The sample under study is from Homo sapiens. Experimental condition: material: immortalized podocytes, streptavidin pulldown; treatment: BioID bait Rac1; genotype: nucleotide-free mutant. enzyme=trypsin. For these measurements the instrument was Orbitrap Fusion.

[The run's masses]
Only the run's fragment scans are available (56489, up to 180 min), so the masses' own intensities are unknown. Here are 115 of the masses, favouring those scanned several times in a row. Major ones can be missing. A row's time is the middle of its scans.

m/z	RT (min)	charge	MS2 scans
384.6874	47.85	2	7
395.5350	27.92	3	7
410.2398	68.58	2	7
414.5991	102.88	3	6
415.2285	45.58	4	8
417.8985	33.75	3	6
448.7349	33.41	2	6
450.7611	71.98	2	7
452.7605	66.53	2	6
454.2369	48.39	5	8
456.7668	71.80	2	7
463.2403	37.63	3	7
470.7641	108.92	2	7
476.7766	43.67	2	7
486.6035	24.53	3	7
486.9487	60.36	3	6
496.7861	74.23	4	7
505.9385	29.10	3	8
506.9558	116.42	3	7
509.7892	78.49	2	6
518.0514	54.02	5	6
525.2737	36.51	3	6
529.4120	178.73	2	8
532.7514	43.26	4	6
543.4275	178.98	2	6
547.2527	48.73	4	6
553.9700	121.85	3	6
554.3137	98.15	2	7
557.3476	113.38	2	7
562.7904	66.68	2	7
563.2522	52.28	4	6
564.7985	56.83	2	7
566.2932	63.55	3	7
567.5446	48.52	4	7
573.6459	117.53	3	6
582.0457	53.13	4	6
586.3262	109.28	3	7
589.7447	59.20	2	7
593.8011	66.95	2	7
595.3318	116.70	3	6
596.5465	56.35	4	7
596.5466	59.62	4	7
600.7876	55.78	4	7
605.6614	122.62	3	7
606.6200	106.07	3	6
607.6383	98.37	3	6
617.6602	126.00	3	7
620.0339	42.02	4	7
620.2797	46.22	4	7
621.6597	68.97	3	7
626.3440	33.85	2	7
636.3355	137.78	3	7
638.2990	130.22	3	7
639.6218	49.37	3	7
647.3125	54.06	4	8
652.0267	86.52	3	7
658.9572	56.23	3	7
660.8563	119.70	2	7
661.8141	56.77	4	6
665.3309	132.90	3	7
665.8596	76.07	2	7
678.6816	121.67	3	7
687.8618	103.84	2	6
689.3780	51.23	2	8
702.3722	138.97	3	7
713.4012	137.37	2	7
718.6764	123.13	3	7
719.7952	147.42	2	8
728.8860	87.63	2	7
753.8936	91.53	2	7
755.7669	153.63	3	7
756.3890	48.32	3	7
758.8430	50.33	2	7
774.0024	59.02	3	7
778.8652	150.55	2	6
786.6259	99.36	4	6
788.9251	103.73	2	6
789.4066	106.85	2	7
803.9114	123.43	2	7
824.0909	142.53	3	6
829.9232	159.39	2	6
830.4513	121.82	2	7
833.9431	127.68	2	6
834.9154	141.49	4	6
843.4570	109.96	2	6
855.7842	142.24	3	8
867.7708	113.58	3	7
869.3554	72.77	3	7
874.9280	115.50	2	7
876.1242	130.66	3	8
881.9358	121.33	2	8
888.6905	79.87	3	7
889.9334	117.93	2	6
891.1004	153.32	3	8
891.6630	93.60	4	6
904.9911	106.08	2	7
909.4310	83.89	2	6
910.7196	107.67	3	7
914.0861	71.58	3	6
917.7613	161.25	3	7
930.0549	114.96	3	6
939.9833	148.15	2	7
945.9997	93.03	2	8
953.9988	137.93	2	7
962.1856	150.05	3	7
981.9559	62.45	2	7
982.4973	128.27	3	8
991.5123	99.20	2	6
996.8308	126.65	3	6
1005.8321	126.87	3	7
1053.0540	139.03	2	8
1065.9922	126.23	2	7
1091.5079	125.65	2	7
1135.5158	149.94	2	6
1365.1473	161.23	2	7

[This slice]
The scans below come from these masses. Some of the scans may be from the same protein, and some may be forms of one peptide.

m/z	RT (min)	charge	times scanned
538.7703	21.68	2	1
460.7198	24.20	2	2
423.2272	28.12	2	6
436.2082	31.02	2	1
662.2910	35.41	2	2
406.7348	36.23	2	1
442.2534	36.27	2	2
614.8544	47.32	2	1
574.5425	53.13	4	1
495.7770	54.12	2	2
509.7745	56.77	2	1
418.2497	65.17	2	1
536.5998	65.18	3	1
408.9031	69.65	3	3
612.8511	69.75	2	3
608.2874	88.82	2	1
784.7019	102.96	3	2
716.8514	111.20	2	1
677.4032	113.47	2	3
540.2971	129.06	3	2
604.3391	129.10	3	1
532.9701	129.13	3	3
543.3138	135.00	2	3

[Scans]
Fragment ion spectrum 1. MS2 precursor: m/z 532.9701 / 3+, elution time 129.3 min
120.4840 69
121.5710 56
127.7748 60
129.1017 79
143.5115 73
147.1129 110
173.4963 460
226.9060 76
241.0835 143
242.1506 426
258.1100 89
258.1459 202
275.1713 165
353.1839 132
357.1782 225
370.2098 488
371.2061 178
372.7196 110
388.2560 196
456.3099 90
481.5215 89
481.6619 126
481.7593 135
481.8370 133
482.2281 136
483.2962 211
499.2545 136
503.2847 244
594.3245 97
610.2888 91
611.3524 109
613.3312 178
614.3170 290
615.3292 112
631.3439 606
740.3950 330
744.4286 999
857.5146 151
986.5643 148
Ion assignments:
* 147.1129 = y1
* 275.1713 = y2
* 388.2560 = y3
* 503.2847 = y4
* 631.3439 = y5
* 744.4286 = y6
* 372.7196 = y6²⁺
* 857.5146 = y7
* 986.5643 = y8
* 242.1506 = b2
* 370.2098 = b3
* 483.2962 = b4
* 611.3524 = b5
* 740.3950 = b6
* 129.1017 = y1-H2O
* 258.1459 = y2-NH3
* 613.3312 = y5-H2O
* 614.3170 = y5-NH3
* 353.1839 = b3-NH3
* 594.3245 = b5-NH3
* 258.1100 = internal QE
* 357.1782 = internal LQD
* 499.2545 = internal QLQE
First choice: IQQLQEILQDLQK
Confidence: firm
Other candidates: none close

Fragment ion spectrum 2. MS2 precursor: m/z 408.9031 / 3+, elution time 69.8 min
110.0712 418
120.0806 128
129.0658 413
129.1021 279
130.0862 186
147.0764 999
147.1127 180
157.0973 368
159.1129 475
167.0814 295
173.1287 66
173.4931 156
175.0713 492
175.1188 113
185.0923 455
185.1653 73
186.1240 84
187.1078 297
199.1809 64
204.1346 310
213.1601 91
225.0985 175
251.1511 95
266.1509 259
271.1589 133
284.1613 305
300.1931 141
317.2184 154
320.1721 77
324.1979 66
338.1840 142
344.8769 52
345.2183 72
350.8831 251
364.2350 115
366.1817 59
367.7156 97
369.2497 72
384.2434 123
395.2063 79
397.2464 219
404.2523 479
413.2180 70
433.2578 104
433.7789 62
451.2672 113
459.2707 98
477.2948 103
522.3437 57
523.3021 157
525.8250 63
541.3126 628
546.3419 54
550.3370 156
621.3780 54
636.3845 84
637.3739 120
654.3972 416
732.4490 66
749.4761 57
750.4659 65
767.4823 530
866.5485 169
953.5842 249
Ion assignments:
* 147.1127 = y1
* 204.1346 = y2
* 317.2184 = y3
* 159.1129 = y3²⁺
* 404.2523 = y4
* 541.3126 = y5
* 271.1589 = y5²⁺
* 654.3972 = y6
* 767.4823 = y7
* 384.2434 = y7²⁺
* 866.5485 = y8
* 433.7789 = y8²⁺
* 953.5842 = y9
* 477.2948 = y9²⁺
* 525.8250 = y10²⁺
* 350.8831 = y10³⁺
* 175.0713 = b2
* 129.1021 = y1-H2O
* 130.0862 = y1-NH3
* 186.1240 = y2-H2O
* 187.1078 = y2-NH3
* 300.1931 = y3-NH3
* 523.3021 = y5-H2O
* 636.3845 = y6-H2O
* 637.3739 = y6-NH3
* 749.4761 = y7-H2O
* 147.0764 = a2
* 157.0973 = internal SP-CO
* 167.0814 = internal SP-H2O
* 185.0923 = internal SP
* 185.1653 = internal VL-CO
* 213.1601 = internal VL
* 225.0985 = internal HS
* 251.1511 = internal IH
* 266.1509 = internal PSV-H2O
* 284.1613 = internal PSV
* 320.1721 = internal IHS-H2O
* 338.1840 = internal IHS
* 364.2350 = internal LIH
* 395.2063 = internal HSLG
* 397.2464 = internal PSVL
* 451.2672 = internal LIHS
* 110.0712 = imm(H)
First choice: SSPSVLIHSLGK
Confidence: firm
Other candidates: none close

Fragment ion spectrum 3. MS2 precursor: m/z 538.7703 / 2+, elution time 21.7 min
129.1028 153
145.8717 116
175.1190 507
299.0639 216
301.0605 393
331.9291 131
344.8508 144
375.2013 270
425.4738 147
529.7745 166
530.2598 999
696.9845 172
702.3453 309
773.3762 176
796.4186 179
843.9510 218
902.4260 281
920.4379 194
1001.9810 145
Ion assignments:
* 175.1190 = y1
* 375.2013 = y3
* 920.4379 = y8
* 702.3453 = b6
* 773.3762 = b7
* 902.4260 = b8
* 530.2598 = precursor-NH3²⁺
First choice: RLESSEAER
Confidence: good
Other candidates: none close

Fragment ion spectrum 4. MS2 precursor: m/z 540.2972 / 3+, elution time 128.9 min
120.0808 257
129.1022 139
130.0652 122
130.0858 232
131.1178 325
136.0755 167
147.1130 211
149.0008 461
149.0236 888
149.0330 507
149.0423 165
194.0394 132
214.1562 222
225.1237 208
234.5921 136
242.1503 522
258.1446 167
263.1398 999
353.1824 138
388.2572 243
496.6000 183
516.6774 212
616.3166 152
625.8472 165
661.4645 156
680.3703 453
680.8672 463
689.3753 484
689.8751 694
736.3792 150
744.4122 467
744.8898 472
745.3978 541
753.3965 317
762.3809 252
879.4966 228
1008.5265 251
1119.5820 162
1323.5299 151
Relative to scan 1, the neutral mass is about 21.98 Da heavier. Shared peaks include scan 1's b2, y1 and y3. Moved by the same mass: scan 1's y7 to 879.4966, y8 to 1008.5265.
Ion assignments:
* 147.1130 = y1
* 388.2572 = y3
* 263.1398 = y4²⁺
* 879.4966 = y7
* 1008.5265 = y8
* 689.3753 = y11²⁺
* 753.3965 = y12²⁺
* 242.1503 = b2
* 129.1022 = y1-H2O
* 130.0858 = y1-NH3
* 258.1446 = y2-NH3
* 1119.5820 = y9-NH3
* 680.3703 = y11-H2O²⁺
* 680.8672 = y11-NH3²⁺
* 744.8898 = y12-NH3²⁺
* 225.1237 = b2-NH3
* 353.1824 = b3-NH3
* 214.1562 = a2
* 689.8751 = y11²⁺+i
* 745.3978 = y12-NH3²⁺+i
First choice: IQQLQEILQDLQK with a sodium ion in place of a proton (+21.982 Da); the site is not settled
Confidence: good
Other candidates: none close

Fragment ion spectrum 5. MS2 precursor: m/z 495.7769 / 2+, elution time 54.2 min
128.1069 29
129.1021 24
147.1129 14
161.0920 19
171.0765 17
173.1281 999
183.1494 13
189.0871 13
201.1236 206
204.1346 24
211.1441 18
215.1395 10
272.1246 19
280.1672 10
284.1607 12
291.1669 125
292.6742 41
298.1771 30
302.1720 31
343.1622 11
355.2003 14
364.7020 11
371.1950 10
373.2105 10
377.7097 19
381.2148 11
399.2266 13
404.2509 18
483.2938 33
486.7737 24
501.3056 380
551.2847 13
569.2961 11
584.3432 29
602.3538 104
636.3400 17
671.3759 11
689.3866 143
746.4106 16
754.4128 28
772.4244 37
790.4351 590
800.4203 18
Ion assignments:
* 147.1129 = y1
* 204.1346 = y2
* 291.1669 = y3
* 404.2509 = y4
* 501.3056 = y5
* 602.3538 = y6
* 689.3866 = y7
* 790.4351 = y8
* 201.1236 = b2
* 302.1720 = b3
* 129.1021 = y1-H2O
* 483.2938 = y5-H2O
* 584.3432 = y6-H2O
* 292.6742 = y6-H2O²⁺
* 671.3759 = y7-H2O
* 772.4244 = y8-H2O
* 284.1607 = b3-H2O
* 371.1950 = b4-H2O
* 569.2961 = b6-H2O
* 173.1281 = a2
* 486.7737 = precursor-H2O²⁺
* 161.0920 = internal TS-CO
* 171.0765 = internal TS-H2O
* 183.1494 = internal PL-CO
* 189.0871 = internal TS
* 211.1441 = internal PL
* 215.1395 = internal IT
* 280.1672 = internal PLS-H2O
* 298.1771 = internal PLS
* 355.2003 = internal PLSG
* 399.2266 = internal STPL
First choice: SITSTPLSGK
Confidence: firm
Other candidates: none close

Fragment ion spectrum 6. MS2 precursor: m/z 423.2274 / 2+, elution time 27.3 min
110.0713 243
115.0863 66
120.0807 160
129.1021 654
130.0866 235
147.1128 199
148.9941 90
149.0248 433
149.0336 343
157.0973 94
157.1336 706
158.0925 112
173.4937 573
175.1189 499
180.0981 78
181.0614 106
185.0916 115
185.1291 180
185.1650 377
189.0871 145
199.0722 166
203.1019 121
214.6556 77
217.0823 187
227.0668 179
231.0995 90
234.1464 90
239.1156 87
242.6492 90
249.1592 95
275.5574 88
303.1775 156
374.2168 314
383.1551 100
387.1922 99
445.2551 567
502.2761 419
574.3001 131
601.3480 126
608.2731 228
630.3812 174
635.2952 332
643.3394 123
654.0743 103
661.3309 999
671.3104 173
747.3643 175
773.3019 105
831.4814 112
Ion assignments:
* 175.1189 = y1
* 374.2168 = y3
* 445.2551 = y4
* 574.3001 = y5
* 661.3309 = y6
* 185.1291 = b2
* 158.0925 = y1-NH3
* 157.1336 = a2
First choice: ALSEAQAR
Confidence: firm
Other candidates: none close

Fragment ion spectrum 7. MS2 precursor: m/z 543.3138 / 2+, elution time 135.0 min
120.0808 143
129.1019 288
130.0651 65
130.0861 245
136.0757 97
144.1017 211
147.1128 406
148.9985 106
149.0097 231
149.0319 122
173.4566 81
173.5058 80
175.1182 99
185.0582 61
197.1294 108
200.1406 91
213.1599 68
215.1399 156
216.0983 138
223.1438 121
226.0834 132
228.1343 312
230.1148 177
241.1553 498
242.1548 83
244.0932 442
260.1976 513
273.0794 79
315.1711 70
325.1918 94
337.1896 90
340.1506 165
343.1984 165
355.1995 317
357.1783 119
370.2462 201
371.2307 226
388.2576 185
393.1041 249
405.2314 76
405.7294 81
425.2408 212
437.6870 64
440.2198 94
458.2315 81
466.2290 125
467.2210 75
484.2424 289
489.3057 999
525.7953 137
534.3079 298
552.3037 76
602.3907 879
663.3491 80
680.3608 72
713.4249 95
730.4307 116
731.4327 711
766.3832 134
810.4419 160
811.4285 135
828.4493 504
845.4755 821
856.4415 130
Ion assignments:
* 147.1128 = y1
* 260.1976 = y2
* 388.2576 = y3
* 489.3057 = y4
* 602.3907 = y5
* 731.4327 = y6
* 845.4755 = y7
* 241.1553 = b2
* 355.1995 = b3
* 484.2424 = b4
* 129.1019 = y1-H2O
* 130.0861 = y1-NH3
* 370.2462 = y3-H2O
* 371.2307 = y3-NH3
* 713.4249 = y6-H2O
* 828.4493 = y7-NH3
* 223.1438 = b2-H2O
* 337.1896 = b3-H2O
* 466.2290 = b4-H2O
* 680.3608 = b6-H2O
* 213.1599 = a2
* 534.3079 = precursor-H2O²⁺
* 197.1294 = internal LT-H2O
* 200.1406 = internal LN-CO
* 215.1399 = internal LT
* 216.0983 = internal NE-CO
* 226.0834 = internal NE-H2O
* 228.1343 = internal LN
* 230.1148 = internal TQ
* 244.0932 = internal NE
* 343.1984 = internal LTQ
* 357.1783 = internal LNE
First choice: [+27.9949]-VLNELTQLK
Confidence: good
Other candidates: none close

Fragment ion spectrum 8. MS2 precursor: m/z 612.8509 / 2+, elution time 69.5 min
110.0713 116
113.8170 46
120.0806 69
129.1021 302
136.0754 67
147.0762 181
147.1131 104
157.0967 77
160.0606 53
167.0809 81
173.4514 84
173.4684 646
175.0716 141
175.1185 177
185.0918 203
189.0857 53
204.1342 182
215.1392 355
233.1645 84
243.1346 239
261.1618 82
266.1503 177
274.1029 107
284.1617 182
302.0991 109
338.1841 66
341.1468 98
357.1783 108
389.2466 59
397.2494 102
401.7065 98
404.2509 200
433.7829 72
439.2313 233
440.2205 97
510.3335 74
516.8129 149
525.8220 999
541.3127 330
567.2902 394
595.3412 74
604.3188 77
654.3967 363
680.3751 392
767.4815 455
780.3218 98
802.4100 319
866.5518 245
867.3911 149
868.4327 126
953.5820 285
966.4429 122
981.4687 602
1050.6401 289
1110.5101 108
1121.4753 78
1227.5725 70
The same neutral mass as scan 2, in a different charge state and at about the same time. The peaks in common include that scan's y4, y5, y6, y7, y8, y8²⁺, y9 and y10²⁺.
Ion assignments:
* 147.1131 = y1
* 204.1342 = y2
* 404.2509 = y4
* 541.3127 = y5
* 654.3967 = y6
* 767.4815 = y7
* 866.5518 = y8
* 433.7829 = y8²⁺
* 953.5820 = y9
* 1050.6401 = y10
* 525.8220 = y10²⁺
* 175.0716 = b2
* 129.1021 = y1-H2O
* 516.8129 = y10-H2O²⁺
* 341.1468 = b4-H2O
* 440.2205 = b5-H2O
* 147.0762 = a2
* 266.1503 = internal PSV-H2O
* 284.1617 = internal PSV
* 338.1841 = internal IHS
* 397.2494 = internal PSVL
* 510.3335 = internal PSVLI
* 110.0713 = imm(H)
First choice: SSPSVLIHSLGK
Confidence: firm
Other candidates: none close

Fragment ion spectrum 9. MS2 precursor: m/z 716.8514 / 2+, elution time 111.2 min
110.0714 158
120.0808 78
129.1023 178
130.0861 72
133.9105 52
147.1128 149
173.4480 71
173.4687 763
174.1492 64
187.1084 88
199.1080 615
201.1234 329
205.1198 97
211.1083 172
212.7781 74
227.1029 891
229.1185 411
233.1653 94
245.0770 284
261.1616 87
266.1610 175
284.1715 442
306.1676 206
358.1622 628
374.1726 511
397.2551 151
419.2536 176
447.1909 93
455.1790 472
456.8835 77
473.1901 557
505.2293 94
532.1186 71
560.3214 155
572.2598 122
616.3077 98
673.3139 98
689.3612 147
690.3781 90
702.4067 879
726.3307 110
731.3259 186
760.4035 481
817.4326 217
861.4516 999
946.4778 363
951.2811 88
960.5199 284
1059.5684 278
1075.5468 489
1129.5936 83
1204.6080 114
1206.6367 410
Ion assignments:
* 147.1128 = y1
* 284.1715 = y2
* 397.2551 = y3
* 560.3214 = y4
* 689.3612 = y5
* 760.4035 = y6
* 861.4516 = y7
* 960.5199 = y8
* 1075.5468 = y9
* 229.1185 = b2
* 358.1622 = b3
* 473.1901 = b4
* 572.2598 = b5
* 673.3139 = b6
* 129.1023 = y1-H2O
* 130.0861 = y1-NH3
* 266.1610 = y2-H2O
* 211.1083 = b2-H2O
* 455.1790 = b4-H2O
* 726.3307 = b7-H2O
* 201.1234 = a2
* 245.0770 = internal ED
* 110.0714 = imm(H)
First choice: [+27.9949]-SLEDVTAEYIHK
Confidence: fair
Other candidates: S[+27.9949]LEDVTAEYIHK (speculative)
The peaks do not settle the modification site.

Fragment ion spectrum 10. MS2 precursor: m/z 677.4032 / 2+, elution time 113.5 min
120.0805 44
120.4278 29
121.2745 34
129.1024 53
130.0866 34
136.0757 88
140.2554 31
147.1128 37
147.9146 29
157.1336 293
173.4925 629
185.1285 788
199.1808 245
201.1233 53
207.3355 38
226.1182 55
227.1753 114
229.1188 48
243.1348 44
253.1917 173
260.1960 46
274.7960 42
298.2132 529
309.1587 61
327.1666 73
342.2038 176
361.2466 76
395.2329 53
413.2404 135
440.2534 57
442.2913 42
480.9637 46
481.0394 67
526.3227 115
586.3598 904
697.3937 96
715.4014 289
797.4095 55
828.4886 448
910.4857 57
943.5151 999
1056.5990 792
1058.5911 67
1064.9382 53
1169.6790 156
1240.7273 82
Ion assignments:
* 147.1128 = y1
* 260.1960 = y2
* 361.2466 = y3
* 586.3598 = y5
* 715.4014 = y6
* 828.4886 = y7
* 943.5151 = y8
* 1056.5990 = y9
* 1169.6790 = y10
* 1240.7273 = y11
* 185.1285 = b2
* 298.2132 = b3
* 526.3227 = b5
* 129.1024 = y1-H2O
* 130.0866 = y1-NH3
* 697.3937 = y6-H2O
* 157.1336 = a2
* 199.1808 = internal IL-CO
* 201.1233 = internal LD-CO
* 226.1182 = internal PQ
* 227.1753 = internal IL
* 229.1188 = internal LD
* 243.1348 = internal IE
* 309.1587 = internal PQT-H2O
* 327.1666 = internal PQT
* 342.2038 = internal ILD
* 413.2404 = internal AILD
* 440.2534 = internal PQTL
First choice: IAILDIEPQTLK
Confidence: firm
Other candidates: none close

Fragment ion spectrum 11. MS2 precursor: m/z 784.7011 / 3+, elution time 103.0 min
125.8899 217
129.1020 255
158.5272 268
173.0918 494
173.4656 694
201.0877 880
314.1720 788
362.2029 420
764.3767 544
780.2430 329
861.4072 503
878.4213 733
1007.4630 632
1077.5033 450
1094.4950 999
Ion assignments:
* 362.2029 = y3
* 764.3767 = y7
* 878.4213 = y8
* 1007.4630 = y9
* 1094.4950 = y10
* 201.0877 = b2
* 314.1720 = b3
* 129.1020 = y1-H2O
* 173.0918 = a2
First choice: AELVC[+58.0055]LNNTEISENSSDLSQK
Confidence: good
Other candidates: none close

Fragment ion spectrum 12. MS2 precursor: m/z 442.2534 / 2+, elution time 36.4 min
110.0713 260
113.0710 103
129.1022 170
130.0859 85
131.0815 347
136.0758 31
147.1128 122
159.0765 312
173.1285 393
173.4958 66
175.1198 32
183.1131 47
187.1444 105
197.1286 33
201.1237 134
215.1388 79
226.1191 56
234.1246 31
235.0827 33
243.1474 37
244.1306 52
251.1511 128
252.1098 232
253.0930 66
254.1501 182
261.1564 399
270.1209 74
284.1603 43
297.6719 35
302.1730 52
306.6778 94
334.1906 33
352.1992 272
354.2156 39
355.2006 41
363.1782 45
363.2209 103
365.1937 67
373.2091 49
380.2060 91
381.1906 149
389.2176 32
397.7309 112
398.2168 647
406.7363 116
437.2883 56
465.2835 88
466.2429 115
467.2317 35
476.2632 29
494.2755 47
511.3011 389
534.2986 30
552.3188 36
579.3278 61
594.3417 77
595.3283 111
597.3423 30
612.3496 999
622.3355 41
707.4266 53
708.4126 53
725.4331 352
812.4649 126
Ion assignments:
* 147.1128 = y1
* 261.1564 = y2
* 398.2168 = y3
* 511.3011 = y4
* 612.3496 = y5
* 306.6778 = y5²⁺
* 725.4331 = y6
* 363.2209 = y6²⁺
* 812.4649 = y7
* 406.7363 = y7²⁺
* 159.0765 = b2
* 373.2091 = b4
* 129.1022 = y1-H2O
* 130.0859 = y1-NH3
* 243.1474 = y2-H2O
* 244.1306 = y2-NH3
* 380.2060 = y3-H2O
* 381.1906 = y3-NH3
* 494.2755 = y4-NH3
* 594.3417 = y5-H2O
* 297.6719 = y5-H2O²⁺
* 707.4266 = y6-H2O
* 708.4126 = y6-NH3
* 354.2156 = y6-H2O²⁺
* 397.7309 = y7-H2O²⁺
* 254.1501 = b3-H2O
* 355.2006 = b4-H2O
* 131.0815 = a2
* 173.1285 = internal SL-CO
* 183.1131 = internal SL-H2O
* 187.1444 = internal LT-CO
* 197.1286 = internal LT-H2O
* 201.1237 = internal SL
* 215.1388 = internal LT
* 251.1511 = internal LH
* 252.1098 = internal HN
* 284.1603 = internal SLT-H2O
* 302.1730 = internal SLT
* 334.1906 = internal TLH-H2O
* 352.1992 = internal TLH
* 365.1937 = internal LHN
* 465.2835 = internal LTLH
* 466.2429 = internal TLHN
* 110.0713 = imm(H)
First choice: ASLTLHNK
Confidence: firm
Other candidates: none close

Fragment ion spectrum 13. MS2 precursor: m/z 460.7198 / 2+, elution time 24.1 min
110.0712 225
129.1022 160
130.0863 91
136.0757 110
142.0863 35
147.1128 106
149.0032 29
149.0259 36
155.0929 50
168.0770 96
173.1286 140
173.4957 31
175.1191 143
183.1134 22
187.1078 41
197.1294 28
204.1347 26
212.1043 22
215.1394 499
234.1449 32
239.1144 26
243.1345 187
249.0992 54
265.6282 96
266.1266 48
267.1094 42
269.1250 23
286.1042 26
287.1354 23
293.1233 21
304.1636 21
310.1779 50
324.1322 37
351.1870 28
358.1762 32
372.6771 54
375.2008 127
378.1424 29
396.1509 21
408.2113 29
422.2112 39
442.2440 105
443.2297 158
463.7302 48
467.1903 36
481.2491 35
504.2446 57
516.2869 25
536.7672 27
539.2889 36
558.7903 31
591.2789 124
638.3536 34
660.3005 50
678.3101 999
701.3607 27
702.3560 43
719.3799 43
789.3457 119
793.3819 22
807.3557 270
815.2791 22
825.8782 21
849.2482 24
Ion assignments:
* 175.1191 = y1
* 304.1636 = y2
* 375.2008 = y3
* 504.2446 = y4
* 591.2789 = y5
* 678.3101 = y6
* 807.3557 = y7
* 243.1345 = b2
* 287.1354 = y2-NH3
* 358.1762 = y3-NH3
* 660.3005 = y6-H2O
* 789.3457 = y7-H2O
* 215.1394 = a2
First choice: LESSEAER
Confidence: firm
Other candidates: none close

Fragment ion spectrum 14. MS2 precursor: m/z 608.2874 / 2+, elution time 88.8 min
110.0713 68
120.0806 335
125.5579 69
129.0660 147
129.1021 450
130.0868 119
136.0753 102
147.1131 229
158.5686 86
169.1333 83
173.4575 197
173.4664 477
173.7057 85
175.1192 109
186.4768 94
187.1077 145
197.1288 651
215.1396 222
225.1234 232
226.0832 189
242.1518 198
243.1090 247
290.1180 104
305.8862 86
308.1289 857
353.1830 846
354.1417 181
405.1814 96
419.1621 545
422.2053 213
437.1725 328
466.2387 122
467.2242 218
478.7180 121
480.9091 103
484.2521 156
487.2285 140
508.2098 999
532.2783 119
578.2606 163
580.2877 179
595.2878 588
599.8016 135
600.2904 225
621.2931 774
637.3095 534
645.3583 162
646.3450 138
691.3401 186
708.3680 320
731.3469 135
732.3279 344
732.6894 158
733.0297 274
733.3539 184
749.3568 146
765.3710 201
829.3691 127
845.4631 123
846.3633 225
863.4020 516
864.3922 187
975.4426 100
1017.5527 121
Ion assignments:
* 147.1131 = y1
* 308.1289 = y2
* 437.1725 = y3
* 508.2098 = y4
* 621.2931 = y5
* 749.3568 = y6
* 863.4020 = y7
* 225.1234 = b2
* 353.1830 = b3
* 467.2242 = b4
* 595.2878 = b5
* 708.3680 = b6
* 129.1021 = y1-H2O
* 130.0868 = y1-NH3
* 290.1180 = y2-H2O
* 419.1621 = y3-H2O
* 731.3469 = y6-H2O
* 732.3279 = y6-NH3
* 846.3633 = y7-NH3
* 487.2285 = y8-H2O²⁺
* 578.2606 = b5-NH3
* 691.3401 = b6-NH3
* 197.1288 = a2
* 242.1518 = internal LQ
* 243.1090 = internal QN
* 484.2521 = internal LQNQ
First choice: [-17.0265]-QLQNQLAEC[+58.0055]K
Confidence: firm
Other candidates: none close

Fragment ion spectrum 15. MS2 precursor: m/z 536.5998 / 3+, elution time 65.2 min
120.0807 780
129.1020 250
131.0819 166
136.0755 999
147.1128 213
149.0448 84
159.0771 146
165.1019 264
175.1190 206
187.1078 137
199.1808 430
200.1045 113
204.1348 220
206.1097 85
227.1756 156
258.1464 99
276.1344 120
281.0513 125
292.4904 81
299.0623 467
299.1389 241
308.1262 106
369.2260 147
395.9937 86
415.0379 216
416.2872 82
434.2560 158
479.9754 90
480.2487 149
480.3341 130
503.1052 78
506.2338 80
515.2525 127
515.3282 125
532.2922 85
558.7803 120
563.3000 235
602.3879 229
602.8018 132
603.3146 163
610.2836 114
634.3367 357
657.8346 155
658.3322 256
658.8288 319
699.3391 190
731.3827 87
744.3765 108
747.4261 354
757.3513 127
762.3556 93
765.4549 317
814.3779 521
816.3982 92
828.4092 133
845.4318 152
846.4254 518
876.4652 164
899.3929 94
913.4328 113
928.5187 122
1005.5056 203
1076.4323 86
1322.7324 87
Ion assignments:
* 175.1190 = y1
* 434.2560 = y3
* 563.3000 = y4
* 634.3367 = y5
* 747.4261 = y6
* 876.4652 = y7
* 1005.5056 = y8
* 602.8018 = y10²⁺
* 276.1344 = b2
* 558.7803 = y9-NH3²⁺
* 657.8346 = y11-H2O²⁺
* 120.0807 = imm(F)
First choice: FQQAQEELAEMKR
Confidence: firm
Other candidates: none close
Further peaks fit a co-eluting peptide: SAVGFDYQGK (2+), giving y1 147.1128, b2 159.0771, y2 204.1348, b3 258.1464, y5 610.2836, y6 757.3513, y7 814.3779

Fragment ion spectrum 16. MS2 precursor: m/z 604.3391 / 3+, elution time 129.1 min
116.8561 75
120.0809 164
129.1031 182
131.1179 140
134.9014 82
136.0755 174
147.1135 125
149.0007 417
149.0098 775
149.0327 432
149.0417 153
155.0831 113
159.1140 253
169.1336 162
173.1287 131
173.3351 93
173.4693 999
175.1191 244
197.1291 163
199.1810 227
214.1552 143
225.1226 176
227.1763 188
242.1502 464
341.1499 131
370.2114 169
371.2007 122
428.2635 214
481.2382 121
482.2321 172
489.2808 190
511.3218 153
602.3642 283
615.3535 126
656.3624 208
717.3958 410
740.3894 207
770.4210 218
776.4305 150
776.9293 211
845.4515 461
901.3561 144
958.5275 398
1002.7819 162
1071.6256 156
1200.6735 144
Relative to scan 1, the neutral mass is about 214.11 Da heavier. The peaks in common include scan 1's b2, b3 and b6. Shifted by that mass: scan 1's y2 to 489.2808 (y3 here), y3 to 602.3642 (y4 here), y4 to 717.3958 (y5 here), y5 to 845.4515 (y6 here), y6 to 958.5275 (y7 here).
Ion assignments:
* 175.1191 = y1
* 489.2808 = y3
* 602.3642 = y4
* 717.3958 = y5
* 845.4515 = y6
* 958.5275 = y7
* 1071.6256 = y8
* 1200.6735 = y9
* 242.1502 = b2
* 370.2114 = b3
* 740.3894 = b6
* 776.4305 = y12-H2O²⁺
* 776.9293 = y12-NH3²⁺
* 225.1226 = b2-NH3
* 214.1552 = a2
First choice: IQQLQEILQDLQK[+58.0055]R
Confidence: fair
Other candidates: none close

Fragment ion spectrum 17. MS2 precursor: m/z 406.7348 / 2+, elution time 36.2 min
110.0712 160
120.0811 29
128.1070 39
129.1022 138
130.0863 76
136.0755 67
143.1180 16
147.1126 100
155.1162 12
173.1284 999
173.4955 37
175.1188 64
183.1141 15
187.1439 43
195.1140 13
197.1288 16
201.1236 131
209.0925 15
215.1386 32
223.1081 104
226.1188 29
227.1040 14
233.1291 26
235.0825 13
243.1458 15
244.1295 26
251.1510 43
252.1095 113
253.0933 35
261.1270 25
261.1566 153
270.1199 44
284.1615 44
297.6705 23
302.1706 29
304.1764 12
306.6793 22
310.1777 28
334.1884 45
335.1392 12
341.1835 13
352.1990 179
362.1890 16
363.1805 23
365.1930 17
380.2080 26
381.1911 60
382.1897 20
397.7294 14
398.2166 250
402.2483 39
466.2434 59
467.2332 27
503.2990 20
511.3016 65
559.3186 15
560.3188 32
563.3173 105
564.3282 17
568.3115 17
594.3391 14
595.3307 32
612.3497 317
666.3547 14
Against scan 12, the neutral mass is about 71.04 Da lighter. Shared peaks include that scan's y1, y2, y3, y4, y5 and y5²⁺. Shifted by that mass: that scan's b4 to 302.1706 (b3 here).
Ion assignments:
* 147.1126 = y1
* 261.1566 = y2
* 398.2166 = y3
* 511.3016 = y4
* 612.3497 = y5
* 306.6793 = y5²⁺
* 201.1236 = b2
* 302.1706 = b3
* 666.3547 = b6
* 129.1022 = y1-H2O
* 130.0863 = y1-NH3
* 243.1458 = y2-H2O
* 244.1295 = y2-NH3
* 380.2080 = y3-H2O
* 381.1911 = y3-NH3
* 594.3391 = y5-H2O
* 595.3307 = y5-NH3
* 297.6705 = y5-H2O²⁺
* 183.1141 = b2-H2O
* 284.1615 = b3-H2O
* 173.1284 = a2
* 397.7294 = precursor-H2O²⁺
* 187.1439 = internal LT-CO
* 197.1288 = internal LT-H2O
* 215.1386 = internal LT
* 251.1510 = internal LH
* 252.1095 = internal HN
* 334.1884 = internal TLH-H2O
* 352.1990 = internal TLH
* 365.1930 = internal LHN
* 466.2434 = internal TLHN
* 110.0712 = imm(H)
First choice: SLTLHNK
Confidence: firm
Other candidates: none close

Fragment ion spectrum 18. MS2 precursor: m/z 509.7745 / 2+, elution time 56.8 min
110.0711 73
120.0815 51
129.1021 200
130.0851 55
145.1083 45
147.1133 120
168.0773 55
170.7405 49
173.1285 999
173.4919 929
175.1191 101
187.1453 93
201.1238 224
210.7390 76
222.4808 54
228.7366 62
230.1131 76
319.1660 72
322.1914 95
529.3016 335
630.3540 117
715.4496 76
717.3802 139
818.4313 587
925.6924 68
Against scan 5, this peptide measures about 28.00 Da heavier. Recurring here: that scan's b2 and y1. Shifted by that mass: scan 5's y3 to 319.1660, y5 to 529.3016, y6 to 630.3540, y7 to 717.3802, y8 to 818.4313.
Ion assignments:
* 147.1133 = y1
* 319.1660 = y3
* 529.3016 = y5
* 630.3540 = y6
* 717.3802 = y7
* 818.4313 = y8
* 201.1238 = b2
* 129.1021 = y1-H2O
* 130.0851 = y1-NH3
* 173.1285 = a2
First choice: SITSTPLS[+27.9949]GK
Confidence: good
Other candidates: none close

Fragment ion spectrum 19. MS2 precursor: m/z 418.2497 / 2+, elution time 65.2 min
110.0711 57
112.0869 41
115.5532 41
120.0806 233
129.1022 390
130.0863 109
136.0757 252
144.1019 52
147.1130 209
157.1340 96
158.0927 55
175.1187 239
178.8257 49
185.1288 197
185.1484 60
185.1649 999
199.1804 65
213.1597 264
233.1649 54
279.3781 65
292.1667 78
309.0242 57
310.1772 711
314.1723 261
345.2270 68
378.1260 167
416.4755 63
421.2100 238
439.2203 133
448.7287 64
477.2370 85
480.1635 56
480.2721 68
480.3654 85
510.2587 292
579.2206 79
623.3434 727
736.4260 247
Ion assignments:
* 147.1130 = y1
* 310.1772 = y2
* 439.2203 = y3
* 510.2587 = y4
* 623.3434 = y5
* 736.4260 = y6
* 213.1597 = b2
* 129.1022 = y1-H2O
* 130.0863 = y1-NH3
* 292.1667 = y2-H2O
* 421.2100 = y3-H2O
* 185.1649 = a2
* 157.1340 = internal LA-CO
* 185.1288 = internal LA
* 314.1723 = internal LAE
* 477.2370 = internal LAEY
* 136.0757 = imm(Y)
First choice: VLLAEYK
Confidence: good
Other candidates: none close

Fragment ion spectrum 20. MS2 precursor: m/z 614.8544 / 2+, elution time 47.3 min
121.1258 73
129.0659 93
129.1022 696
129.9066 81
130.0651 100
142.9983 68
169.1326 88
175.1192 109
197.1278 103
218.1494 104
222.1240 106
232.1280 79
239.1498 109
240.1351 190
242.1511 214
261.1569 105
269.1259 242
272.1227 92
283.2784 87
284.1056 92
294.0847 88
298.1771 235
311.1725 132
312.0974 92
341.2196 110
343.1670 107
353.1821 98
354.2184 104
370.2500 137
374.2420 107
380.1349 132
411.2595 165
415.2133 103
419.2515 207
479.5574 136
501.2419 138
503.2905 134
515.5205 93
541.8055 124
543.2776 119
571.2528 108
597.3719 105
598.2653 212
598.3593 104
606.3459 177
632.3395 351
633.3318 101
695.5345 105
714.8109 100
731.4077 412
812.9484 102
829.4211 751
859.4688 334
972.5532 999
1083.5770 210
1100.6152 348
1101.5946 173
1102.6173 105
Ion assignments:
* 175.1192 = y1
* 503.2905 = y4
* 632.3395 = y5
* 731.4077 = y6
* 859.4688 = y7
* 972.5532 = y8
* 1100.6152 = y9
* 370.2500 = b3
* 597.3719 = b5
* 1083.5770 = y9-NH3
* 541.8055 = y9-H2O²⁺
* 239.1498 = b2-H2O
* 240.1351 = b2-NH3
* 606.3459 = precursor-NH3²⁺
* 341.2196 = internal LQV
First choice: KQLQVELQSR
Confidence: firm
Other candidates: none close

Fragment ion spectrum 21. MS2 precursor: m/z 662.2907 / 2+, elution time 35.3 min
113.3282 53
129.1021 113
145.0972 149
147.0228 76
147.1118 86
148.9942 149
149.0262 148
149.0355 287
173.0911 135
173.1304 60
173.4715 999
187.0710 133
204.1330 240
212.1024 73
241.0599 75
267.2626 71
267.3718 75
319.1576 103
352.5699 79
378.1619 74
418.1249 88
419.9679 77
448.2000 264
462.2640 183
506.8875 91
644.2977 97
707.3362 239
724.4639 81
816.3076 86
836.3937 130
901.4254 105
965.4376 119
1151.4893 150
Ion assignments:
* 147.1118 = y1
* 707.3362 = y6
* 836.3937 = y7
* 965.4376 = y8
* 1151.4893 = y10
* 173.0911 = b2
* 129.1021 = y1-H2O
* 901.4254 = y8-CH4SO
* 212.1024 = b3-H2O
* 145.0972 = a2
First choice: ATGEEEGM[+15.9949]DIQK
Confidence: good
Other candidates: none close

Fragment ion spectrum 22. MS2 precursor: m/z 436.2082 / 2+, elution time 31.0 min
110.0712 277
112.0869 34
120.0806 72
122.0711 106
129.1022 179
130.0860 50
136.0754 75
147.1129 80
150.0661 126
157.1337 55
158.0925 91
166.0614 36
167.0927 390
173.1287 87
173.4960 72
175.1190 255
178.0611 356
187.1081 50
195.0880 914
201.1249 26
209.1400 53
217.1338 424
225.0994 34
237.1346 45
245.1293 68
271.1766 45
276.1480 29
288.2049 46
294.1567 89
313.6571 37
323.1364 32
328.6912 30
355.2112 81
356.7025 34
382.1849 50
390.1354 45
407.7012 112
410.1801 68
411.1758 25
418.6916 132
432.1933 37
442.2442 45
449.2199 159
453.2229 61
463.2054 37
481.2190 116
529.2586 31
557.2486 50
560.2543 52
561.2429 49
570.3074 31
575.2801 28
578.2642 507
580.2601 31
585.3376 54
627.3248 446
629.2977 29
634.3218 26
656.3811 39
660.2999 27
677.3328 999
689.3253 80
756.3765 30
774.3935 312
Ion assignments:
* 175.1190 = y1
* 288.2049 = y2
* 449.2199 = y3
* 578.2642 = y4
* 677.3328 = y5
* 407.7012 = y6²⁺
* 195.0880 = b2
* 294.1567 = b3
* 158.0925 = y1-NH3
* 271.1766 = y2-NH3
* 432.1933 = y3-NH3
* 560.2543 = y4-H2O
* 561.2429 = y4-NH3
* 660.2999 = y5-NH3
* 276.1480 = b3-H2O
* 167.0927 = a2
* 209.1400 = internal HV-CO
* 237.1346 = internal HV
* 390.1354 = internal VEC[+58.0055]
* 110.0712 = imm(H)
* 112.0869 = imm(R-NH3)
First choice: GHVEC[+58.0055]LR
Confidence: firm
Other candidates: none close

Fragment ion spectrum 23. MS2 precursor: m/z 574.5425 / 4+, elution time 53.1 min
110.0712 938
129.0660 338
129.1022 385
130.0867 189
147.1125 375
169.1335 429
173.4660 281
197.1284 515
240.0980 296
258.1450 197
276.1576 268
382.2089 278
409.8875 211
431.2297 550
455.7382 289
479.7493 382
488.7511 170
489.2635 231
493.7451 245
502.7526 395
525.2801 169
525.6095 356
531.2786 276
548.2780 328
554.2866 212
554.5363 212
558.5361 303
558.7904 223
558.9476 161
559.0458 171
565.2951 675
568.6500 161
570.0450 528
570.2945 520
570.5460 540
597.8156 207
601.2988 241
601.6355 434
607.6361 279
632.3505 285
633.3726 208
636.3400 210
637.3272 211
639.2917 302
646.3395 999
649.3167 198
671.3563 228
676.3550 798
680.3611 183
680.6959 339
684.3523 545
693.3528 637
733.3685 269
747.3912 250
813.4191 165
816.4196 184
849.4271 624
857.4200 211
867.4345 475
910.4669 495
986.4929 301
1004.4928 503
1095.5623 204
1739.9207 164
Ion assignments: -
First choice: unassigned

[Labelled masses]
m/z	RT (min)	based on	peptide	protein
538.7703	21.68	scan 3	RLESSEAER	RAI14
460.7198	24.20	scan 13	LESSEAER	RAI14
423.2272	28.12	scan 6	ALSEAQAR	PKN2
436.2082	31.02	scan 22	GHVEC[+58.0055]LR	RAI14
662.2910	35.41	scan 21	ATGEEEGM[+15.9949]DIQK	LTV1
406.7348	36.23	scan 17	SLTLHNK	RAI14
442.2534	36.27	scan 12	ASLTLHNK	RAI14
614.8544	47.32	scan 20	KQLQVELQSR	RAI14
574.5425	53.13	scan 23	unlabelled	-
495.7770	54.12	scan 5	SITSTPLSGK	RAI14
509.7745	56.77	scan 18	SITSTPLS[+27.9949]GK	RAI14
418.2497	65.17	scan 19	VLLAEYK	PKN2
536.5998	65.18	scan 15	FQQAQEELAEMKR	RAI14
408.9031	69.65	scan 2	SSPSVLIHSLGK	RAI14
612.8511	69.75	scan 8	SSPSVLIHSLGK	RAI14
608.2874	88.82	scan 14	[-17.0265]-QLQNQLAEC[+58.0055]K	RAI14
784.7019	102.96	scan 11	AELVC[+58.0055]LNNTEISENSSDLSQK	RAI14
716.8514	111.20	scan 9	[+27.9949]-SLEDVTAEYIHK (site uncertain)	RAI14
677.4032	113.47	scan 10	IAILDIEPQTLK	MPP1
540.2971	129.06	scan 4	IQQLQEILQDLQK + a sodium ion in place of a proton (+21.982 Da) (site open)	RAI14
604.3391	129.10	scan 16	IQQLQEILQDLQK[+58.0055]R (uncertain)	RAI14, if the peptide is right
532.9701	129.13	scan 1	IQQLQEILQDLQK	RAI14
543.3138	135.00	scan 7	[+27.9949]-VLNELTQLK	RAI14

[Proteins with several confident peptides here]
- Scans 1, 2, 3, 4, 5, 7, 8, 9, 11, 12, 13, 14, 15, 17, 18, 20 and 22: 14 peptides of Ankycorbin (RAI14, Q9P0K7). These scans cover residues 64-70, 293-302, 357-364, 411-422, 431-462, 464-484, 667-678, 709-717, 856-868 and 927-936 of its 980 residues. Scan 16 may belong here too.
- Scans 6 and 19: 2 peptides of Serine/threonine-protein kinase N2 (PKN2, Q16513). These scans cover residues 253-260 and 671-677 of its 984 residues.